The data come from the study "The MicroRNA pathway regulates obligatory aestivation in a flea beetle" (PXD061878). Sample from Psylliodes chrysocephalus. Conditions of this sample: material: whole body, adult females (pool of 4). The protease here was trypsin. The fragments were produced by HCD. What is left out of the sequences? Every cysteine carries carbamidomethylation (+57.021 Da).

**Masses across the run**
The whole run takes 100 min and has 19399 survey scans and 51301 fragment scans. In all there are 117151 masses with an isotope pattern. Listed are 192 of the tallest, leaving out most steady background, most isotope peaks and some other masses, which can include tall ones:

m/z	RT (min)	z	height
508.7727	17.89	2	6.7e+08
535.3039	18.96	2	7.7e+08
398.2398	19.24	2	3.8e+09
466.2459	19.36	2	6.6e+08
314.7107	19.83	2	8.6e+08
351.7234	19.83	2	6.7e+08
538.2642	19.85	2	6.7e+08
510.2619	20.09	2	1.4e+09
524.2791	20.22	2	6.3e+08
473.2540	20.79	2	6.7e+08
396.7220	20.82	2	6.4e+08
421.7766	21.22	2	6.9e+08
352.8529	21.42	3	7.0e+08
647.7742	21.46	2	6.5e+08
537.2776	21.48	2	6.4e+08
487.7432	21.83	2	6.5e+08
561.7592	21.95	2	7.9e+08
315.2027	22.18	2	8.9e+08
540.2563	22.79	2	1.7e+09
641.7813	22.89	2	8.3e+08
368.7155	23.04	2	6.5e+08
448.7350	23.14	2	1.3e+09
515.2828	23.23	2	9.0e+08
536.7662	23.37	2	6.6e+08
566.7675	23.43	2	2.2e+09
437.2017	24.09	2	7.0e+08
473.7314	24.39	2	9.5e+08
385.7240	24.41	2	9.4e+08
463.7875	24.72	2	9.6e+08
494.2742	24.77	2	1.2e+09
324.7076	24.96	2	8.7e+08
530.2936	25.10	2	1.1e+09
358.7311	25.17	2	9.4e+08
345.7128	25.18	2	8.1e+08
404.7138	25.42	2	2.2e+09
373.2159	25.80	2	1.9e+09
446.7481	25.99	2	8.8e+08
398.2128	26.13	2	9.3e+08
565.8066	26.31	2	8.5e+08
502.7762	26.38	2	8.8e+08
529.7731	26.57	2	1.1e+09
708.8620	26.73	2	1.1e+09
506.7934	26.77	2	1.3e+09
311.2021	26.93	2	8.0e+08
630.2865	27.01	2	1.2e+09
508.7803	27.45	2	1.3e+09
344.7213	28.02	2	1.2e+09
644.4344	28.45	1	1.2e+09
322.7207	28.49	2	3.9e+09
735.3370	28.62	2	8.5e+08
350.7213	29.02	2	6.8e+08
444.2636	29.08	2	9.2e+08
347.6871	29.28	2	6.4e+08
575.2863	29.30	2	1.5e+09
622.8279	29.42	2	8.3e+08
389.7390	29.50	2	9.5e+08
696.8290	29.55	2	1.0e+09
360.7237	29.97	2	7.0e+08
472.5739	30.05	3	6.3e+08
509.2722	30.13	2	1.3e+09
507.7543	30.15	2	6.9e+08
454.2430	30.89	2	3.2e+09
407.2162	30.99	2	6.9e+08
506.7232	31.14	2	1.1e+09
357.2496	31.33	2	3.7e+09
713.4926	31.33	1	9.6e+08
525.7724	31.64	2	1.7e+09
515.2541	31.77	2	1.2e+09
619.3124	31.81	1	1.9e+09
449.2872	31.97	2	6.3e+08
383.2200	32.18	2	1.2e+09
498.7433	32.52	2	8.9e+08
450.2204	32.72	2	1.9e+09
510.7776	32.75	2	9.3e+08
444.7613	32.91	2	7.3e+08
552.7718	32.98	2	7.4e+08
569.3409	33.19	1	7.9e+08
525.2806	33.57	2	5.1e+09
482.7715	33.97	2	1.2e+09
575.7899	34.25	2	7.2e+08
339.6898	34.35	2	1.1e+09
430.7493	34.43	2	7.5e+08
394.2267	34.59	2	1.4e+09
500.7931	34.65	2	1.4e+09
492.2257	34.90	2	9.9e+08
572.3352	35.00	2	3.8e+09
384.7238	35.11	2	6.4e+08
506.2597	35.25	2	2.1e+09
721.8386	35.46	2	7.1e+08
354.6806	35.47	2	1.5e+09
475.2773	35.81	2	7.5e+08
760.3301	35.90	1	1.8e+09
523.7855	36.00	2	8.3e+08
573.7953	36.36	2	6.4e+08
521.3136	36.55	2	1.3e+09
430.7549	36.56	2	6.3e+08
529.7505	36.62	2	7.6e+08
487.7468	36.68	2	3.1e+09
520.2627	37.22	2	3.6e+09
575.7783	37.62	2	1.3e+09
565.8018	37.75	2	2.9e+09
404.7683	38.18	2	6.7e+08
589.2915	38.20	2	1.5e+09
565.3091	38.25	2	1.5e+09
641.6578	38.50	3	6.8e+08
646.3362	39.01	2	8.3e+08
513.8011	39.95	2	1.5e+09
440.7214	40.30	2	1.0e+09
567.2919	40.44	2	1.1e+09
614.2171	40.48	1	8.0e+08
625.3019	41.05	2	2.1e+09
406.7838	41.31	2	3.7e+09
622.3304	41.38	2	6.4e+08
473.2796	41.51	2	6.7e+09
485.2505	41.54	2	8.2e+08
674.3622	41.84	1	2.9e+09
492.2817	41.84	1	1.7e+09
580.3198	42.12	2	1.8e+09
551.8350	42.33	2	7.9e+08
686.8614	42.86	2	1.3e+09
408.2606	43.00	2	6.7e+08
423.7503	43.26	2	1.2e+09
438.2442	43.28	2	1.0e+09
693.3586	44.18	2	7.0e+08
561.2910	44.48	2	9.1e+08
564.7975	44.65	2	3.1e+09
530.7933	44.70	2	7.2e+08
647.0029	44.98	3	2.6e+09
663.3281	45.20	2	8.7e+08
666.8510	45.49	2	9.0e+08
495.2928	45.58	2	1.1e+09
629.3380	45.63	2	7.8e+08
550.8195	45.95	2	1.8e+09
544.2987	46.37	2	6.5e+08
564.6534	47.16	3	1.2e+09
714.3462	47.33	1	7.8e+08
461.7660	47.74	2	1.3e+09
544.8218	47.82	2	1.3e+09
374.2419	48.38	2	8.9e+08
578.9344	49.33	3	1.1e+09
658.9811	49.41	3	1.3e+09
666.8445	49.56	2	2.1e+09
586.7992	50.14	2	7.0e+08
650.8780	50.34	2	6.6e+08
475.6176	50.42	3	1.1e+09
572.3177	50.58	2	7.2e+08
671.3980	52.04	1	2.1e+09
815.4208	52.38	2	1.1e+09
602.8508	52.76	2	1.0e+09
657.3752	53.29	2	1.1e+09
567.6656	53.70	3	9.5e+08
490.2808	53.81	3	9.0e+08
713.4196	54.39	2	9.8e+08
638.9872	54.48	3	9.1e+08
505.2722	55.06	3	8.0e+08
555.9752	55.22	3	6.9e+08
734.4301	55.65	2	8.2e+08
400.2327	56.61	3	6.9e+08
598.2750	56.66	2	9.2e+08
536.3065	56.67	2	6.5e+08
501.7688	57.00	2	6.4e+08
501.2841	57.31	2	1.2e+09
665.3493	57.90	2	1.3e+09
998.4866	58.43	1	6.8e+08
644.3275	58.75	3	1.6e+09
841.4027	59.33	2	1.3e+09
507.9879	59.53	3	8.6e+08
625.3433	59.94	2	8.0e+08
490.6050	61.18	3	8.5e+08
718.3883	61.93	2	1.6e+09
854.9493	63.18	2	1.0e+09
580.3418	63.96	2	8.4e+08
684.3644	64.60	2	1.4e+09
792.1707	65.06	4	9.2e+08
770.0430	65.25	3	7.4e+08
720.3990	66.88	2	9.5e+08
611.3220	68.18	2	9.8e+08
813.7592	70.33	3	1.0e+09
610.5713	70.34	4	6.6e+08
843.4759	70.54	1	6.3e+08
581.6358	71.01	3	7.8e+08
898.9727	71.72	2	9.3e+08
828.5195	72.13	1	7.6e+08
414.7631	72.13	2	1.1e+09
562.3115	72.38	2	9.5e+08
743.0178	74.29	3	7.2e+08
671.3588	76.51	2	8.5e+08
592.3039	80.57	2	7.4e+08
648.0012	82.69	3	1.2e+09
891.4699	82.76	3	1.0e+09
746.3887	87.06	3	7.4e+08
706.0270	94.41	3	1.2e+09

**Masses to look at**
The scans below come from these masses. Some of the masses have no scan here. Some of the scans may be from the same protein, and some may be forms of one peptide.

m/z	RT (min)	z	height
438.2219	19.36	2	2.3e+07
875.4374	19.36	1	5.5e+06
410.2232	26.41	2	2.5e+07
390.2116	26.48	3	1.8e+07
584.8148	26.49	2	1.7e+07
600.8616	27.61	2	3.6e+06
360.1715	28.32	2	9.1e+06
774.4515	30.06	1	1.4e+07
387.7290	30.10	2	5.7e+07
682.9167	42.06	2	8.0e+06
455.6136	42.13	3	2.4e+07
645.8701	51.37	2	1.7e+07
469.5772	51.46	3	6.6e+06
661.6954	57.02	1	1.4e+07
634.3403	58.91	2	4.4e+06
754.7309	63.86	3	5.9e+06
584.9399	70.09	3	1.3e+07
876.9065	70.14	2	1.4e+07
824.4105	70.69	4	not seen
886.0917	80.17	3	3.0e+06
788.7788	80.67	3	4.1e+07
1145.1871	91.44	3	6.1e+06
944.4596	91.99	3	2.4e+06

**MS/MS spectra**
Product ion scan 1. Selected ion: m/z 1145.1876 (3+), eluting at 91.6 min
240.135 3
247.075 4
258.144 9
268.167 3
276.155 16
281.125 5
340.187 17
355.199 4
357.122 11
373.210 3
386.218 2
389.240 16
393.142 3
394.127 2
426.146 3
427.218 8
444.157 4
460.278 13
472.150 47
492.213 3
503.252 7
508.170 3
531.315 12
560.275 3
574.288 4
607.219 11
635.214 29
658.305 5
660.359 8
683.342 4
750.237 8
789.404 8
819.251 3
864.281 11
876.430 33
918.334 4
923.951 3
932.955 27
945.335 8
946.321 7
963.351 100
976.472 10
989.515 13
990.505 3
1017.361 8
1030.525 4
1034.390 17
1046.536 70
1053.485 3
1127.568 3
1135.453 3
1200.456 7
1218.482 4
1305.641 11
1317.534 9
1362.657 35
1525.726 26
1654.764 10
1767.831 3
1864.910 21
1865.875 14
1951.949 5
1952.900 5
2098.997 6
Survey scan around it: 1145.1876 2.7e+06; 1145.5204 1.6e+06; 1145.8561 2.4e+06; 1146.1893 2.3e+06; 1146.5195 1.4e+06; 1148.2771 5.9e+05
Peak assignments:
| m/z | ion |
|---|---|
| 276.155 | y2 +EK |
| 389.240 | y3 +I |
| 460.278 | y4 +A |
| 531.315 | y5 +A |
| 660.359 | y6 +E |
| 789.404 | y7 +E |
| 876.430 | y8 +S |
| 989.515 | y9 +L |
| 1046.536 | y10 +G |
| 1305.641 | y12 +CV |
| 1362.657 | y13 +G |
| 1525.726 | y14 +Y |
| 1654.764 | y15 +E |
| 1767.831 | y16 +L |
| 1864.910 | y17 +P |
| 932.955 | y17 2+ |
| 1951.949 | y18 +S |
| 976.472 | y18 2+ |
| 2098.997 | y19 +F |
| 357.122 | b3 +(-17.03)-QNM |
| 472.150 | b4 +D |
| 635.214 | b5 +Y |
| 750.237 | b6 +D |
| 864.281 | b7 +N |
| 963.351 | b8 +V |
| 1034.390 | b9 +A |
| 258.144 | y2-H2O |
| 923.951 | y17-H2O 2+ |
| 945.335 | b8-H2O |
| 946.321 | b8-NH3 |
| 1017.361 | b9-NH3 |
| 1218.482 | b11-H2O |
| 1317.534 | b12-H2O |
| 444.157 | a4 |
| 607.219 | a5 |
| 247.075 | internal MD |
| 340.187 | internal PLE |
| 373.210 | internal VATT |
| 393.142 | internal YDN |
| 394.127 | internal DYD |
| 427.218 | internal SPLE |
| 492.213 | internal YDNV |
| 503.252 | internal PLEY |
| 508.170 | internal DYDN |
| 560.275 | internal PLEYG |
Sequences that fit:
1. (-17.03)-QNMDYDNVATTVFSPLEYGCVGLSEEAAIEK, 99%
From: thioredoxin-disulfide reductase (NADPH) (PSYICH_LOCUS8574, A0A9P0GGZ1)

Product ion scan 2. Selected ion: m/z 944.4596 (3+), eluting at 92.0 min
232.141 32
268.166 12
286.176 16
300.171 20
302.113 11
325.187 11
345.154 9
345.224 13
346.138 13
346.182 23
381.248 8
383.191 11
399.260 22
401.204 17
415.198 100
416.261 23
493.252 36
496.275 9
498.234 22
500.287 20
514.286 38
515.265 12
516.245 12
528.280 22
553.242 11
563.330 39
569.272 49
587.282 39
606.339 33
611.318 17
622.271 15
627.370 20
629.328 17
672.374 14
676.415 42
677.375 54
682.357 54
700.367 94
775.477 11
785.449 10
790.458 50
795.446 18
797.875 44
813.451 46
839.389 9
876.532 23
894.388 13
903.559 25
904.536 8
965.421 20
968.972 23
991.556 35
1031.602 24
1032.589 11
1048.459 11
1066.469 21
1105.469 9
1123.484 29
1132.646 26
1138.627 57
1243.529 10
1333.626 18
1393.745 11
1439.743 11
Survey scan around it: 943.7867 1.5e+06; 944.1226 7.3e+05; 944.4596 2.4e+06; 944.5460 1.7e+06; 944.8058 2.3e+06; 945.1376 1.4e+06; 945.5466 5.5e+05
Peak assignments:
| m/z | ion |
|---|---|
| 232.141 | y2 +GR |
| 345.224 | y3 +I |
| 416.261 | y4 +A |
| 563.330 | y5 +F |
| 676.415 | y6 +L |
| 775.477 | y7 +V |
| 876.532 | y8 +T |
| 991.556 | y9 +D |
| 496.275 | y9 2+ |
| 1138.627 | y10 +F |
| 1439.743 | y13 +SDV |
| 515.265 | b4 |
| 1243.529 | b10 |
| 498.234 | b4-NH3 |
Sequences that fit:
1. VTWQNDQNQEFSDVFDTVLFAIGR selected as M+2, 99%
From: thioredoxin-disulfide reductase (NADPH) (PSYICH_LOCUS8574, A0A9P0GGZ1)

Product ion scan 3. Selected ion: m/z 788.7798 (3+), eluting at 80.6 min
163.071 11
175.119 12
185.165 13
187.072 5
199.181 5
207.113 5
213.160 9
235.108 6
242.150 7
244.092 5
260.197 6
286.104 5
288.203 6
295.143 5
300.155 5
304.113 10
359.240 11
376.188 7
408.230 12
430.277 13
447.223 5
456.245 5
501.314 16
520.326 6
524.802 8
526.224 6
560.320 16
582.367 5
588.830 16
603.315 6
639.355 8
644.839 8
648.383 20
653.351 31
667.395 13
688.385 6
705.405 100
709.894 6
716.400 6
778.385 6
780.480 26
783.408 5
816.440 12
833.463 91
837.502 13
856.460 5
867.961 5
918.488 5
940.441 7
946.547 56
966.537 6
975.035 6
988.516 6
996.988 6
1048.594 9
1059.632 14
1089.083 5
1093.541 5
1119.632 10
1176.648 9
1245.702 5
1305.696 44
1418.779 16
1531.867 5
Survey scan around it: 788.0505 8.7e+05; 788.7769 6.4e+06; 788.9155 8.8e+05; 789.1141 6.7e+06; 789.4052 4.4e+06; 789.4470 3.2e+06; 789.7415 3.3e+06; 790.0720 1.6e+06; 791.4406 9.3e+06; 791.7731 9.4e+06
Peak assignments:
| m/z | ion |
|---|---|
| 175.119 | y1 +R |
| 288.203 | y2 +I |
| 359.240 | y3 +A |
| 430.277 | y4 +A |
| 501.314 | y5 +A |
| 648.383 | y6 +F |
| 705.405 | y7 +G |
| 833.463 | y8 +Q |
| 946.547 | y9 +I |
| 1059.632 | y10 +I |
| 1245.702 | y12 +GE |
| 213.160 | b2 +VL |
| 520.326 | b5 +GLH |
| 667.395 | b6 +F |
| 780.480 | b7 +I |
| 837.502 | b8 +G |
| 1048.594 | b10 +PN |
| 524.802 | b10 2+ |
| 1119.632 | b11 +A |
| 560.320 | b11 2+ |
| 1176.648 | b12 +G |
| 588.830 | b12 2+ |
| 1305.696 | b13 +E |
| 653.351 | b13 2+ |
| 1418.779 | b14 +I |
| 709.894 | b14 2+ |
| 1531.867 | b15 +I |
| 688.385 | y7-NH3 |
| 816.440 | y8-NH3 |
| 644.839 | b13-NH3 2+ |
| 185.165 | a2 |
| 187.072 | internal GE |
| 242.150 | internal IQ |
| 300.155 | internal GEI |
Sequences that fit:
1. VLGLHFIGPNAGEIIQGFAAAIR, 99%
From: thioredoxin-disulfide reductase (NADPH) (PSYICH_LOCUS8574, A0A9P0GGZ1)

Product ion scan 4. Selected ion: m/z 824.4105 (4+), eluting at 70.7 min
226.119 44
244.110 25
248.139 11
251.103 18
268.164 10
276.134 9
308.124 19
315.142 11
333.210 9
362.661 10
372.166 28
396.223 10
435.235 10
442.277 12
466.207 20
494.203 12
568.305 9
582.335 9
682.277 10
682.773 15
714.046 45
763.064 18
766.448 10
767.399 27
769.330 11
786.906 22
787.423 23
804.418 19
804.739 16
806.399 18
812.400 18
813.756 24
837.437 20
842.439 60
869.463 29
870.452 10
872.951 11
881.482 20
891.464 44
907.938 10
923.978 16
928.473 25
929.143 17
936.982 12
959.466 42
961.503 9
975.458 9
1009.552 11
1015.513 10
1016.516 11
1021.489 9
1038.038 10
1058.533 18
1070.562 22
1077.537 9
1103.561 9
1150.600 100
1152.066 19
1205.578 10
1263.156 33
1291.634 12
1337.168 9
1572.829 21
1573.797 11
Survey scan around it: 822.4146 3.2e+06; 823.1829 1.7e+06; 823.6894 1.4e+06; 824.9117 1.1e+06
Peak assignments:
| m/z | ion |
|---|---|
| 582.335 | y5 |
| 766.448 | y7 +AI |
| 881.482 | y8 +D |
| 923.978 | y16 2+ |
| 1150.600 | y20 2+ |
| 767.399 | y20 3+ |
| 1263.156 | y22 2+ +PQ |
| 842.439 | y22 3+ |
| 891.464 | y23 3+ +F |
| 251.103 | b2 +SY |
| 308.124 | b3 +G |
| 494.203 | b4 +W |
| 769.330 | b6 +QF |
| 466.207 | a4 |
| 372.166 | internal GWQ |
Sequences that fit:
1. SYGWQFPQPENISHNWEALKDAIQGHIK selected as M+1, 90%
From: thioredoxin-disulfide reductase (NADPH) (PSYICH_LOCUS8574, A0A9P0GGZ1)

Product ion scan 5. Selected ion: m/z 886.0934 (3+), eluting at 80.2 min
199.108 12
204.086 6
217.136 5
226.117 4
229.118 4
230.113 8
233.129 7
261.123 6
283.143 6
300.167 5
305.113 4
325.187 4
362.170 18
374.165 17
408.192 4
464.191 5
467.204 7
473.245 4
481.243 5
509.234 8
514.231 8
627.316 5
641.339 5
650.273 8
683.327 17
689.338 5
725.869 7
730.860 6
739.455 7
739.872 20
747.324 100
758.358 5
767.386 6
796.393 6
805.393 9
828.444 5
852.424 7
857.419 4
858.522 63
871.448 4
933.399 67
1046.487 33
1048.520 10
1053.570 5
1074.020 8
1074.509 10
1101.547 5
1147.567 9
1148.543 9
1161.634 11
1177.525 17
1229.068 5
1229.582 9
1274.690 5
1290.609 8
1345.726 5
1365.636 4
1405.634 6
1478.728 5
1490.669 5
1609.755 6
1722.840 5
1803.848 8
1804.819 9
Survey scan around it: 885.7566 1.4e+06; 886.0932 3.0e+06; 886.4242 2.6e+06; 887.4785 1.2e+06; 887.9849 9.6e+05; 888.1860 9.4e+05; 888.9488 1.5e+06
Peak assignments:
| m/z | ion |
|---|---|
| 464.191 | y3 +CER |
| 650.273 | y4 +W |
| 747.324 | y5 +P |
| 374.165 | y5 2+ |
| 933.399 | y6 +W |
| 467.204 | y6 2+ |
| 1046.487 | y7 +I |
| 1177.525 | y8 +M |
| 1290.609 | y9 +L |
| 1405.634 | y10 +D |
| 1803.848 | y14 |
| 1074.020 | y18 2+ |
| 1147.567 | y19 2+ +F |
| 1229.068 | y20 2+ +Y |
| 199.108 | b2 +TP |
| 362.170 | b3 +Y |
| 509.234 | b4 +F |
| 852.424 | b8 |
| 1365.636 | b13 |
| 683.327 | b13 2+ |
| 1478.728 | b14 +L |
| 739.872 | b14 2+ |
| 1609.755 | b15 +M |
| 805.393 | b15 2+ |
| 1722.840 | b16 +I |
| 730.860 | b14-H2O 2+ |
| 796.393 | b15-H2O 2+ |
| 481.243 | a4 |
| 229.118 | internal LD |
| 233.129 | internal PY-CO |
| 261.123 | internal PY |
| 408.192 | internal PYF |
| 473.245 | internal MLDL |
| 514.231 | internal PGMLD |
| 627.316 | internal PGMLDL |
Sequences that fit:
1. TPYFGGTKPGMLDLMIWPWCER selected as M+1, 99%
From: Uncharacterized protein (PSYICH_LOCUS217, A0A9P0CJ03)

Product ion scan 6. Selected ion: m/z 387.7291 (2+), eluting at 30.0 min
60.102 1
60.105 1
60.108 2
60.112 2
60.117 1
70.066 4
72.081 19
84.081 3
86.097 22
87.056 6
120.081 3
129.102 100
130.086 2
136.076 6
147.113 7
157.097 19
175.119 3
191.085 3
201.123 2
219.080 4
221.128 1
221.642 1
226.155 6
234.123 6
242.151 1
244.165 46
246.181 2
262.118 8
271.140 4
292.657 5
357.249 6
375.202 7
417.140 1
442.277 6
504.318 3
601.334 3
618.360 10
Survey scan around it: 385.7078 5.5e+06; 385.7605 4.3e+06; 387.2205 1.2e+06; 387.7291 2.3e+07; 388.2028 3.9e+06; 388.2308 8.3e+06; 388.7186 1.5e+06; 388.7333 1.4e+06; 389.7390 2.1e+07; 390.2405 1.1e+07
Peak assignments:
| m/z | ion |
|---|---|
| 147.113 | y1 +K |
| 244.165 | y2 +P |
| 357.249 | y3 +L |
| 504.318 | y4 +F |
| 618.360 | y5 +N |
| 157.097 | b2 +GV |
| 271.140 | b3 +N |
| 130.086 | y1-NH3 |
| 226.155 | y2-H2O |
| 601.334 | y5-NH3 |
| 129.102 | a2 |
| 234.123 | internal NF-CO |
| 262.118 | internal NF |
| 375.202 | internal NFL |
| 70.066 | immonium P |
| 72.081 | immonium V |
| 84.081 | immonium K-NH3 |
| 86.097 | immonium L/I |
| 87.056 | immonium N |
| 120.081 | immonium F |
Sequences that fit:
1. GVNFLPK, 99%
From: thioredoxin-disulfide reductase (NADPH) (PSYICH_LOCUS8574, A0A9P0GGZ1)

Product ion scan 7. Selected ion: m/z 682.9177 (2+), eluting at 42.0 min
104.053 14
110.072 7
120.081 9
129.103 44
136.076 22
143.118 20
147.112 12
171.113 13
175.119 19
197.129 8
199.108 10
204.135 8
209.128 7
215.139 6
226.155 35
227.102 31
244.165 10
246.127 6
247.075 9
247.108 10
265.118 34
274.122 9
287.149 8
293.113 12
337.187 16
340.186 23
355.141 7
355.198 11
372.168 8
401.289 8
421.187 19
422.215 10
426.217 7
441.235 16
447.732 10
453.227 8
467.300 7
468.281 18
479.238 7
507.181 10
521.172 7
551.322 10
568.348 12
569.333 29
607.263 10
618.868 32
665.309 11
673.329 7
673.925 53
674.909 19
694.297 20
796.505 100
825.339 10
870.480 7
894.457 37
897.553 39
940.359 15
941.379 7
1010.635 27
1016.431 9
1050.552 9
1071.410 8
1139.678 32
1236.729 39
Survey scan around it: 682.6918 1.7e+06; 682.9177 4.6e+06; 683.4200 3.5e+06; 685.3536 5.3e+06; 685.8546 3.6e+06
Peak assignments:
| m/z | ion |
|---|---|
| 175.119 | y1 +R |
| 796.505 | y8 |
| 897.553 | y9 +T |
| 1010.635 | y10 +L |
| 1139.678 | y11 +E |
| 1236.729 | y12 +P |
| 618.868 | y12 2+ |
| 226.155 | b2 +KP |
| 355.198 | b3 +E |
| 468.281 | b4 +L |
| 569.333 | b5 +T |
| 209.128 | b2-NH3 |
| 337.187 | b3-H2O |
| 551.322 | b5-H2O |
| 143.118 | internal VA-CO |
| 171.113 | internal VA |
| 197.129 | internal PV |
| 199.108 | internal TP |
| 215.139 | internal LT |
| 227.102 | internal PE |
| 340.186 | internal PEL |
| 441.235 | internal PELT |
Sequences that fit:
1. KPELTPVAILAGR, 99%
From: thioredoxin-disulfide reductase (NADPH) (PSYICH_LOCUS8574, A0A9P0GGZ1)

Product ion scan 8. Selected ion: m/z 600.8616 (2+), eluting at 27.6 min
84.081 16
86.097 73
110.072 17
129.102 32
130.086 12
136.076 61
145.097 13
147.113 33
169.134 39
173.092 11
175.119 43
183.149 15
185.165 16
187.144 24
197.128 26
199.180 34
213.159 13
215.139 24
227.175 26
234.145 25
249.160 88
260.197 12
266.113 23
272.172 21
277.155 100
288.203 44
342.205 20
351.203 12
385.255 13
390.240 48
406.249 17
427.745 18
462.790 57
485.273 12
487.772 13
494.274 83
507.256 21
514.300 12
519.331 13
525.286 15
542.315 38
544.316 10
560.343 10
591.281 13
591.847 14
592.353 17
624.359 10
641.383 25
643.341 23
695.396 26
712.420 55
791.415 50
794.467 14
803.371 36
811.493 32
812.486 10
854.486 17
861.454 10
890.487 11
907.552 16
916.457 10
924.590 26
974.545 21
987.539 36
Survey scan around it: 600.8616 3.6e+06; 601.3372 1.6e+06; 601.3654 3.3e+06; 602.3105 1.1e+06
Peak assignments:
| m/z | ion |
|---|---|
| 175.119 | y1 +R |
| 272.172 | y2 +P |
| 542.315 | y5 +GGR |
| 641.383 | y6 +V |
| 712.420 | y7 +A |
| 811.493 | y8 +V |
| 406.249 | y8 2+ |
| 462.790 | y9 2+ +L |
| 519.331 | y10 2+ +I |
| 277.155 | b2 +YI |
| 390.240 | b3 +L |
| 560.343 | b5 +VA |
| 525.286 | y5-NH3 |
| 624.359 | y6-NH3 |
| 695.396 | y7-NH3 |
| 794.467 | y8-NH3 |
| 907.552 | y9-NH3 |
| 249.160 | a2 |
| 592.353 | parent-NH3 2+ |
| 185.165 | internal LV-CO |
| 199.180 | internal IL-CO |
| 213.159 | internal LV |
| 227.175 | internal IL |
| 86.097 | immonium L/I |
| 136.076 | immonium Y |
Sequences that fit:
1. YILVAVGGRPR, 99%
From: thioredoxin-disulfide reductase (NADPH) (PSYICH_LOCUS8574, A0A9P0GGZ1)

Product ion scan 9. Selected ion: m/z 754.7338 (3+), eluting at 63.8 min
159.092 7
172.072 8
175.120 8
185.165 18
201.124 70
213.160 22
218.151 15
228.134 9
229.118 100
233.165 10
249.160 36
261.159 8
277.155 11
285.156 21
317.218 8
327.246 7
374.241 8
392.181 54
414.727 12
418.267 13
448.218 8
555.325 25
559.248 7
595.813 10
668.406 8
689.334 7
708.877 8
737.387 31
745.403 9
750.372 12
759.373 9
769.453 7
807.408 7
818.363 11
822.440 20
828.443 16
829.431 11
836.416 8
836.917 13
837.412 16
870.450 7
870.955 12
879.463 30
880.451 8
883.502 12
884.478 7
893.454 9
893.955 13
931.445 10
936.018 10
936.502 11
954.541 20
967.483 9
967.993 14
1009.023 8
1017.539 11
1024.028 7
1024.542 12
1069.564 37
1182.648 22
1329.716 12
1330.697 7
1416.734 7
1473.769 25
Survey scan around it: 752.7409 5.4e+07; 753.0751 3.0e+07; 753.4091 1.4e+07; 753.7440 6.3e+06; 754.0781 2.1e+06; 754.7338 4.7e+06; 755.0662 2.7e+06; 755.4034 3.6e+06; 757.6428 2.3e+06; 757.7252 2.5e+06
Peak assignments:
| m/z | ion |
|---|---|
| 218.151 | y2 +AK |
| 317.218 | y3 +V |
| 418.267 | y4 +T |
| 555.325 | y5 +H |
| 668.406 | y6 +I |
| 769.453 | y7 +T |
| 883.502 | y8 +N |
| 954.541 | y9 +A |
| 1069.564 | y10 +D |
| 1182.648 | y11 +L |
| 1329.716 | y12 +F |
| 708.877 | y13 2+ +S |
| 1473.769 | y14 +G |
| 737.387 | y14 2+ |
| 822.440 | y16 2+ +GL |
| 879.463 | y17 2+ +N |
| 1017.539 | y19 2+ +YI |
| 229.118 | b2 +VE |
| 392.181 | b3 +Y |
| 870.450 | y17-H2O 2+ |
| 870.955 | y17-NH3 2+ |
| 1009.023 | y19-NH3 2+ |
| 201.124 | a2 |
| 172.072 | internal NG |
| 228.134 | internal IN |
| 233.165 | internal FL-CO |
| 249.160 | internal YI-CO |
| 261.159 | internal FL |
| 277.155 | internal YI |
| 285.156 | internal ING |
| 448.218 | internal YING |
Sequences that fit:
1. VEYINGLGSFLDANTIHTVAK, 99%
From: thioredoxin-disulfide reductase (NADPH) (PSYICH_LOCUS8574, A0A9P0GGZ1)

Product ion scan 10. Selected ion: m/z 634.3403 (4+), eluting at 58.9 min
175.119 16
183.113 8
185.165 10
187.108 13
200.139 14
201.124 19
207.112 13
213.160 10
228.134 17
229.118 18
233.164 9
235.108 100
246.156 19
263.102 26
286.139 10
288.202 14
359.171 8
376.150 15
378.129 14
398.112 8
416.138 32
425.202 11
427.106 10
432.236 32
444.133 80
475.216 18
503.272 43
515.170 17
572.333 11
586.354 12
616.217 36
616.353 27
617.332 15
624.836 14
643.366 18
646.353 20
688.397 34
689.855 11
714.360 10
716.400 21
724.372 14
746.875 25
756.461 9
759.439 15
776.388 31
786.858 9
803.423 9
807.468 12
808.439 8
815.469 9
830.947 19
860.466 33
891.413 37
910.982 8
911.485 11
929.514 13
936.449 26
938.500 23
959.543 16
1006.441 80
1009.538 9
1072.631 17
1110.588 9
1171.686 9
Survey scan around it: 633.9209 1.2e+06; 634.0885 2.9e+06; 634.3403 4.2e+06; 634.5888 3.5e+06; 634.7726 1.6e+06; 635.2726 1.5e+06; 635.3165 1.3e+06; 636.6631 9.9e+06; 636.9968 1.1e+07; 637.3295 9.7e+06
Peak assignments:
| m/z | ion |
|---|---|
| 425.202 | y3 +YDK |
| 724.372 | y5 +WL |
| 936.449 | y7 +PD |
| 689.855 | y11 2+ |
| 746.875 | y12 2+ +N |
| 803.423 | y13 2+ +I |
| 617.332 | b5 |
| 716.400 | b6 +V |
| 815.469 | b7 +V |
| 929.514 | b8 +N |
Sequences that fit:
1. KIPYDVVNINLSNKPDWLYDK, 90%
From: Uncharacterized protein (PSYICH_LOCUS217, A0A9P0CJ03)
Likely interfering peptide: DFDDCLAWAR [z=2] - y1 175.119, y2 246.156, b2 263.102, b3 378.129, y3 432.236, y4 503.272, y6 776.388, y7 891.413, y8 1006.441

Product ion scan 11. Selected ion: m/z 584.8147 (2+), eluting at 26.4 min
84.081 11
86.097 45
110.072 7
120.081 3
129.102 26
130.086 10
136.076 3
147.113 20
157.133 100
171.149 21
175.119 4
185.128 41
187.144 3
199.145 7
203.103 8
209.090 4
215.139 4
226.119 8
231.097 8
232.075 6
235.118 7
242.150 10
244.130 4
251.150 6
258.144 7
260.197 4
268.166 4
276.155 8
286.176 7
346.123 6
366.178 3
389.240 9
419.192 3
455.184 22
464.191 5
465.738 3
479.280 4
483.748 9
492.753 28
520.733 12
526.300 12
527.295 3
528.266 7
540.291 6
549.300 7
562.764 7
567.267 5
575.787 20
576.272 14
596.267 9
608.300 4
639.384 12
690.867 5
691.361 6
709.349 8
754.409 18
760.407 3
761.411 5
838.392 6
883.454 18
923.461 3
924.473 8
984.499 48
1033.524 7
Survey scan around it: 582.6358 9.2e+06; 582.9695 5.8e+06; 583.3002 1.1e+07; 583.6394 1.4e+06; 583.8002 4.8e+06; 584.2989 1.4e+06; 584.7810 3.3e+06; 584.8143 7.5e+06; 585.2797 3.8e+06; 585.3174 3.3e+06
Peak assignments:
| m/z | ion |
|---|---|
| 147.113 | y1 +K |
| 276.155 | y2 +E |
| 389.240 | y3 +L |
| 526.300 | y4 +H |
| 639.384 | y5 +L |
| 754.409 | y6 +D |
| 883.454 | y7 +E |
| 984.499 | y8 +T |
| 492.753 | y8 2+ |
| 549.300 | y9 2+ +L |
| 185.128 | b2 +AL |
| 286.176 | b3 +T |
| 129.102 | y1-H2O |
| 130.086 | y1-NH3 |
| 258.144 | y2-H2O |
| 483.748 | y8-H2O 2+ |
| 540.291 | y9-H2O 2+ |
| 268.166 | b3-H2O |
| 157.133 | a2 |
| 187.144 | internal LT-CO |
| 203.103 | internal TE-CO |
| 215.139 | internal LT |
| 231.097 | internal TE |
| 251.150 | internal LH |
| 346.123 | internal TED |
| 366.178 | internal DLH |
| 84.081 | immonium K-NH3 |
| 86.097 | immonium L/I |
| 110.072 | immonium H |
Sequences that fit:
1. ALTEDLHLEK, 99%
From: thioredoxin-disulfide reductase (NADPH) (PSYICH_LOCUS8574, A0A9P0GGZ1)

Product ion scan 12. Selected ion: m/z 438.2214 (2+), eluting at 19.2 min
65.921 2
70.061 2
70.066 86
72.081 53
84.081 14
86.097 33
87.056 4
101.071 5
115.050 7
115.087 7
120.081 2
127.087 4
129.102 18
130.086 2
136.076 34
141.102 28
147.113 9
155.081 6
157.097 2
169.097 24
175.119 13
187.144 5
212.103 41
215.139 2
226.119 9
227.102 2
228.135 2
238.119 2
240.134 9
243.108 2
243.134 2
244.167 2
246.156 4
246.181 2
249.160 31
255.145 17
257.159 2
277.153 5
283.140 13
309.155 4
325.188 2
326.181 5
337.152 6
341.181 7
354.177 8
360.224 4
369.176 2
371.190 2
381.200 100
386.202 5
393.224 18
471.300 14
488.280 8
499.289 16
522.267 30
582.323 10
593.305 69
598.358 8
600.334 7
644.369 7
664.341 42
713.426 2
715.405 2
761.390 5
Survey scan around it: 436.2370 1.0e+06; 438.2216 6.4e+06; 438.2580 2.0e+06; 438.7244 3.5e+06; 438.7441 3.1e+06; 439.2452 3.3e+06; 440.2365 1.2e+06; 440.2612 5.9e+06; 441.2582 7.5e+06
Peak assignments:
| m/z | ion |
|---|---|
| 175.119 | y1 +R |
| 246.156 | y2 +A |
| 393.224 | y3 +F |
| 522.267 | y4 +E |
| 593.305 | y5 +A |
| 664.341 | y6 +A |
| 761.390 | y7 +P |
| 381.200 | y7 2+ |
| 115.050 | b2 +GG |
| 212.103 | b3 +P |
| 283.140 | b4 +A |
| 354.177 | b5 +A |
| 87.056 | a2 |
| 255.145 | a4 |
| 326.181 | a5 |
| 127.087 | internal GP-CO |
| 141.102 | internal PA-CO |
| 155.081 | internal GP |
| 169.097 | internal PA |
| 226.119 | internal GPA |
| 240.134 | internal PAA |
| 369.176 | internal PAAE |
| 70.066 | immonium P |
| 120.081 | immonium F |
Sequences that fit:
1. GGPAAEFAR, 99%
From: Uncharacterized protein (PSYICH_LOCUS15419, A0A9P0DAL5)

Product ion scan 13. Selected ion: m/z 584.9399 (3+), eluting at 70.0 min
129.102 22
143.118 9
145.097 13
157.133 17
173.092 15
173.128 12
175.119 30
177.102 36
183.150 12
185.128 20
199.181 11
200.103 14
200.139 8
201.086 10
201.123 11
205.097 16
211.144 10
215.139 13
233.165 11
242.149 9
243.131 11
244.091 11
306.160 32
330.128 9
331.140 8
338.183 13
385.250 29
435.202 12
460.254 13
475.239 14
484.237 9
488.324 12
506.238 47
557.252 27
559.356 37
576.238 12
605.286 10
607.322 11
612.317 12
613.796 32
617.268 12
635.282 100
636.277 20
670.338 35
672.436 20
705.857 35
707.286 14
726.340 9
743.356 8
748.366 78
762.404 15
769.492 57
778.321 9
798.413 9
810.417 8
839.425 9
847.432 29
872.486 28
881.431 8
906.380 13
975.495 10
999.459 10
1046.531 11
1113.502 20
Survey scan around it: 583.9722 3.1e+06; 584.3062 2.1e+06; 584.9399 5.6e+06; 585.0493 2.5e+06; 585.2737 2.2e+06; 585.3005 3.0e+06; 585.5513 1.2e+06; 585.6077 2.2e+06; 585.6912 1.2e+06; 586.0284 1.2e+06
Peak assignments:
| m/z | ion |
|---|---|
| 175.119 | y1 +R |
| 306.160 | y2 +M |
| 435.202 | y3 +E |
| 506.238 | y4 +A |
| 635.282 | y5 +E |
| 748.366 | y6 +I |
| 847.432 | y7 +V |
| 975.495 | y8 +Q |
| 1046.531 | y9 +A |
| 205.097 | b2 +GF |
| 576.238 | b5 +DQQ |
| 707.286 | b6 +M |
| 778.321 | b7 +A |
| 906.380 | b8 +Q |
| 617.268 | y5-H2O |
| 177.102 | a2 |
| 330.128 | internal EAE |
Sequences that fit:
1. GFDQQMAQVIEAEMR, 99%
From: thioredoxin-disulfide reductase (NADPH) (PSYICH_LOCUS8574, A0A9P0GGZ1)

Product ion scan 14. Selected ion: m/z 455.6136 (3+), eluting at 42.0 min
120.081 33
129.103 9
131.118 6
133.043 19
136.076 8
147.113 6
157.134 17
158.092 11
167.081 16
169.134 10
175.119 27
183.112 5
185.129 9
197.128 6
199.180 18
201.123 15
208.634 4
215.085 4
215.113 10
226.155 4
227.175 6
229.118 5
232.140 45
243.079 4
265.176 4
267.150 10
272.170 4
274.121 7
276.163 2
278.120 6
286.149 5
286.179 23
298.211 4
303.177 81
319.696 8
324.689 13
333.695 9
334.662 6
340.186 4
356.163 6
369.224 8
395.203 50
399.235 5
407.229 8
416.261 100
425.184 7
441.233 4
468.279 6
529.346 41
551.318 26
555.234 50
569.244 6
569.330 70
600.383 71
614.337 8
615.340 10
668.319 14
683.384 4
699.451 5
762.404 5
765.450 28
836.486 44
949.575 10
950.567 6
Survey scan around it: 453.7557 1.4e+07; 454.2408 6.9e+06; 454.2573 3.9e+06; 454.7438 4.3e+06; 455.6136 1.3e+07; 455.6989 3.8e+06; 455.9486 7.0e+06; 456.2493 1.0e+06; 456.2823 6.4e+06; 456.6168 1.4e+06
Same neutral mass as scan 7, at another charge and at about the same time. Recurring here: that scan's b2, b4, b5 and y1.
Peak assignments:
| m/z | ion |
|---|---|
| 175.119 | y1 +R |
| 232.140 | y2 +G |
| 303.177 | y3 +A |
| 416.261 | y4 +L |
| 208.634 | y4 2+ |
| 529.346 | y5 +I |
| 265.176 | y5 2+ |
| 600.383 | y6 +A |
| 699.451 | y7 +V |
| 226.155 | b2 +KP |
| 468.279 | b4 +EL |
| 569.330 | b5 +T |
| 333.695 | b6 2+ +P |
| 765.450 | b7 +V |
| 836.486 | b8 +A |
| 949.575 | b9 +I |
| 158.092 | y1-NH3 |
| 215.113 | y2-NH3 |
| 286.149 | y3-NH3 |
| 399.235 | y4-NH3 |
| 551.318 | b5-H2O |
| 276.163 | b5-H2O 2+ |
| 324.689 | b6-H2O 2+ |
| 157.134 | internal AI-CO |
| 169.134 | internal PV-CO |
| 185.129 | internal AI |
| 197.128 | internal PV |
| 199.180 | internal IL-CO |
| 227.175 | internal IL |
| 298.211 | internal AIL |
| 340.186 | internal PEL |
| 441.233 | internal PELT |
Sequences that fit:
1. KPELTPVAILAGR, 99%
From: thioredoxin-disulfide reductase (NADPH) (PSYICH_LOCUS8574, A0A9P0GGZ1)

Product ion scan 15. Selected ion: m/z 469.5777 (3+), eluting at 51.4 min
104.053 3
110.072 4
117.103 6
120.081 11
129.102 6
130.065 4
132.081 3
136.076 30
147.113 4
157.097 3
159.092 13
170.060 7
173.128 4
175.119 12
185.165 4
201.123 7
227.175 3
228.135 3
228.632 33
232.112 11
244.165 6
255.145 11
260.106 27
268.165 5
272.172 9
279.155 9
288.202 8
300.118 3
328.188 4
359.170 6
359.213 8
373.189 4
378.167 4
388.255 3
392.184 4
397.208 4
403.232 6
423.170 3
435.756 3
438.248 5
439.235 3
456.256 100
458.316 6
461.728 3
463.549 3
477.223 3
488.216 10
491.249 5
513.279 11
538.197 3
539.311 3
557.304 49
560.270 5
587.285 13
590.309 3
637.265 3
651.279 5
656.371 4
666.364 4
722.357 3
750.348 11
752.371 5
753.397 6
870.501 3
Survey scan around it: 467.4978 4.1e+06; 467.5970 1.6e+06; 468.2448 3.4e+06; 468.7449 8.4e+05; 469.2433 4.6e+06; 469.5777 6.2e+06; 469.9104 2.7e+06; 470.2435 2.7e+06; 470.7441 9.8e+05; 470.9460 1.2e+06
Peak assignments:
| m/z | ion |
|---|---|
| 175.119 | y1 +R |
| 272.172 | y2 +P |
| 456.256 | y4 +PS |
| 228.632 | y4 2+ |
| 557.304 | y5 +T |
| 279.155 | y5 2+ |
| 656.371 | y6 +V |
| 260.106 | b2 +VC |
| 587.285 | b5 +VLD |
| 750.348 | b6 +Y |
| 255.145 | y2-NH3 |
| 438.248 | y4-H2O |
| 232.112 | a2 |
| 722.357 | a6 |
| 173.128 | internal VT-CO |
| 201.123 | internal VT |
| 328.188 | internal VLD |
| 373.189 | internal CVL |
| 378.167 | internal DYV |
| 392.184 | internal LDY |
| 488.216 | internal CVLD |
| 491.249 | internal VLDY |
| 136.076 | immonium Y |
Sequences that fit:
1. VCVLDYVTPSPR selected as M+1, 99%
From: thioredoxin-disulfide reductase (NADPH) (PSYICH_LOCUS8574, A0A9P0GGZ1)

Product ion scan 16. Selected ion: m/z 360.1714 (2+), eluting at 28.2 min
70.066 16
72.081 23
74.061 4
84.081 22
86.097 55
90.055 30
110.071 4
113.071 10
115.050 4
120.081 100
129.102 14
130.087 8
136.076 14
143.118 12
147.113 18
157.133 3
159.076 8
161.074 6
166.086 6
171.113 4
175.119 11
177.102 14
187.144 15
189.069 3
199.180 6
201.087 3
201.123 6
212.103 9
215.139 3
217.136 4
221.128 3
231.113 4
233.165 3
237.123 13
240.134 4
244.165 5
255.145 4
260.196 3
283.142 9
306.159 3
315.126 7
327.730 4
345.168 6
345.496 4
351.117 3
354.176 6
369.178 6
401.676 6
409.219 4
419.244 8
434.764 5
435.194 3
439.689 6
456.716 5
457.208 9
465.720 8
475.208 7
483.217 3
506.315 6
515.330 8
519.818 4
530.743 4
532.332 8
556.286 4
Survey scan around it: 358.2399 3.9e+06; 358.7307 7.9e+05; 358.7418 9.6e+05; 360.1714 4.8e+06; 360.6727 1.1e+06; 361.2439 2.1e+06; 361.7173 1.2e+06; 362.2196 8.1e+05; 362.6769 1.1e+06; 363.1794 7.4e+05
Compared with scan 12, this peptide measures about 156.10 Da lighter. The peaks in common include that scan's b2, b3, b4 and b5. Moved by the same mass: that scan's y2 to 90.055 (y1 here), y3 to 237.123 (y2 here).
Peak assignments:
| m/z | ion |
|---|---|
| 90.055 | y1 +A |
| 237.123 | y2 +F |
| 115.050 | b2 +GG |
| 212.103 | b3 +P |
| 283.142 | b4 +A |
| 354.176 | b5 +A |
| 483.217 | b6 +E |
| 255.145 | a4 |
| 240.134 | internal PAA |
| 369.178 | internal PAAE |
| 70.066 | immonium P |
| 120.081 | immonium F |
Sequences that fit:
1. GGPAAEFA, 70%
From: Uncharacterized protein (PSYICH_LOCUS15419, A0A9P0DAL5), if the peptide is right

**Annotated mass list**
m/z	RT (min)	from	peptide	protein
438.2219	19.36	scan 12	GGPAAEFAR	Uncharacterized protein (A0A9P0DAL5)
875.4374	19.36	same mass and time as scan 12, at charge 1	GGPAAEFAR	Uncharacterized protein (A0A9P0DAL5)
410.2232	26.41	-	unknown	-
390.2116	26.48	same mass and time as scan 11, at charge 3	ALTEDLHLEK	thioredoxin-disulfide reductase (NADPH) (A0A9P0GGZ1)
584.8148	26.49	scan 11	ALTEDLHLEK	thioredoxin-disulfide reductase (NADPH) (A0A9P0GGZ1)
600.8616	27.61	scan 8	YILVAVGGRPR	thioredoxin-disulfide reductase (NADPH) (A0A9P0GGZ1)
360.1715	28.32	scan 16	GGPAAEFA (uncertain)	Uncharacterized protein (A0A9P0DAL5), if the peptide is right
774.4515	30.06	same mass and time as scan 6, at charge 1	GVNFLPK	thioredoxin-disulfide reductase (NADPH) (A0A9P0GGZ1)
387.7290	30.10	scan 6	GVNFLPK	thioredoxin-disulfide reductase (NADPH) (A0A9P0GGZ1)
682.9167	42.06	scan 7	KPELTPVAILAGR	thioredoxin-disulfide reductase (NADPH) (A0A9P0GGZ1)
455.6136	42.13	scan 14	KPELTPVAILAGR	thioredoxin-disulfide reductase (NADPH) (A0A9P0GGZ1)
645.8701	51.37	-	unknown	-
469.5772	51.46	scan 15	VCVLDYVTPSPR selected as M+1	thioredoxin-disulfide reductase (NADPH) (A0A9P0GGZ1)
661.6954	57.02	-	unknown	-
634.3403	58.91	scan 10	KIPYDVVNINLSNKPDWLYDK	Uncharacterized protein (A0A9P0CJ03)
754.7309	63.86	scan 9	VEYINGLGSFLDANTIHTVAK	thioredoxin-disulfide reductase (NADPH) (A0A9P0GGZ1)
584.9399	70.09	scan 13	GFDQQMAQVIEAEMR	thioredoxin-disulfide reductase (NADPH) (A0A9P0GGZ1)
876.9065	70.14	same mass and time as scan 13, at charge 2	GFDQQMAQVIEAEMR	thioredoxin-disulfide reductase (NADPH) (A0A9P0GGZ1)
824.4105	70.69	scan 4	SYGWQFPQPENISHNWEALKDAIQGHIK selected as M+1	thioredoxin-disulfide reductase (NADPH) (A0A9P0GGZ1)
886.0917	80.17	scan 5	TPYFGGTKPGMLDLMIWPWCER selected as M+1	Uncharacterized protein (A0A9P0CJ03)
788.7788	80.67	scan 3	VLGLHFIGPNAGEIIQGFAAAIR	thioredoxin-disulfide reductase (NADPH) (A0A9P0GGZ1)
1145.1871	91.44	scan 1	(-17.03)-QNMDYDNVATTVFSPLEYGCVGLSEEAAIEK	thioredoxin-disulfide reductase (NADPH) (A0A9P0GGZ1)
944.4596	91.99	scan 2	VTWQNDQNQEFSDVFDTVLFAIGR selected as M+2	thioredoxin-disulfide reductase (NADPH) (A0A9P0GGZ1)

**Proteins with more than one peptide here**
- Scans 1, 2, 3, 4, 6, 7, 8, 9, 11, 13, 14 and 15: 11 peptides of thioredoxin-disulfide reductase (NADPH) (PSYICH_LOCUS8574, A0A9P0GGZ1). These scans cover residues 83-94, 130-157, 172-192, 202-212, 273-287, 290-296, 312-335, 337-346, 380-392, 404-434 and 476-498 of its 540 residues.
- Scans 5 and 10: 2 peptides of Uncharacterized protein (PSYICH_LOCUS217, A0A9P0CJ03). These scans cover residues 39-59 and 154-175 of its 240 residues.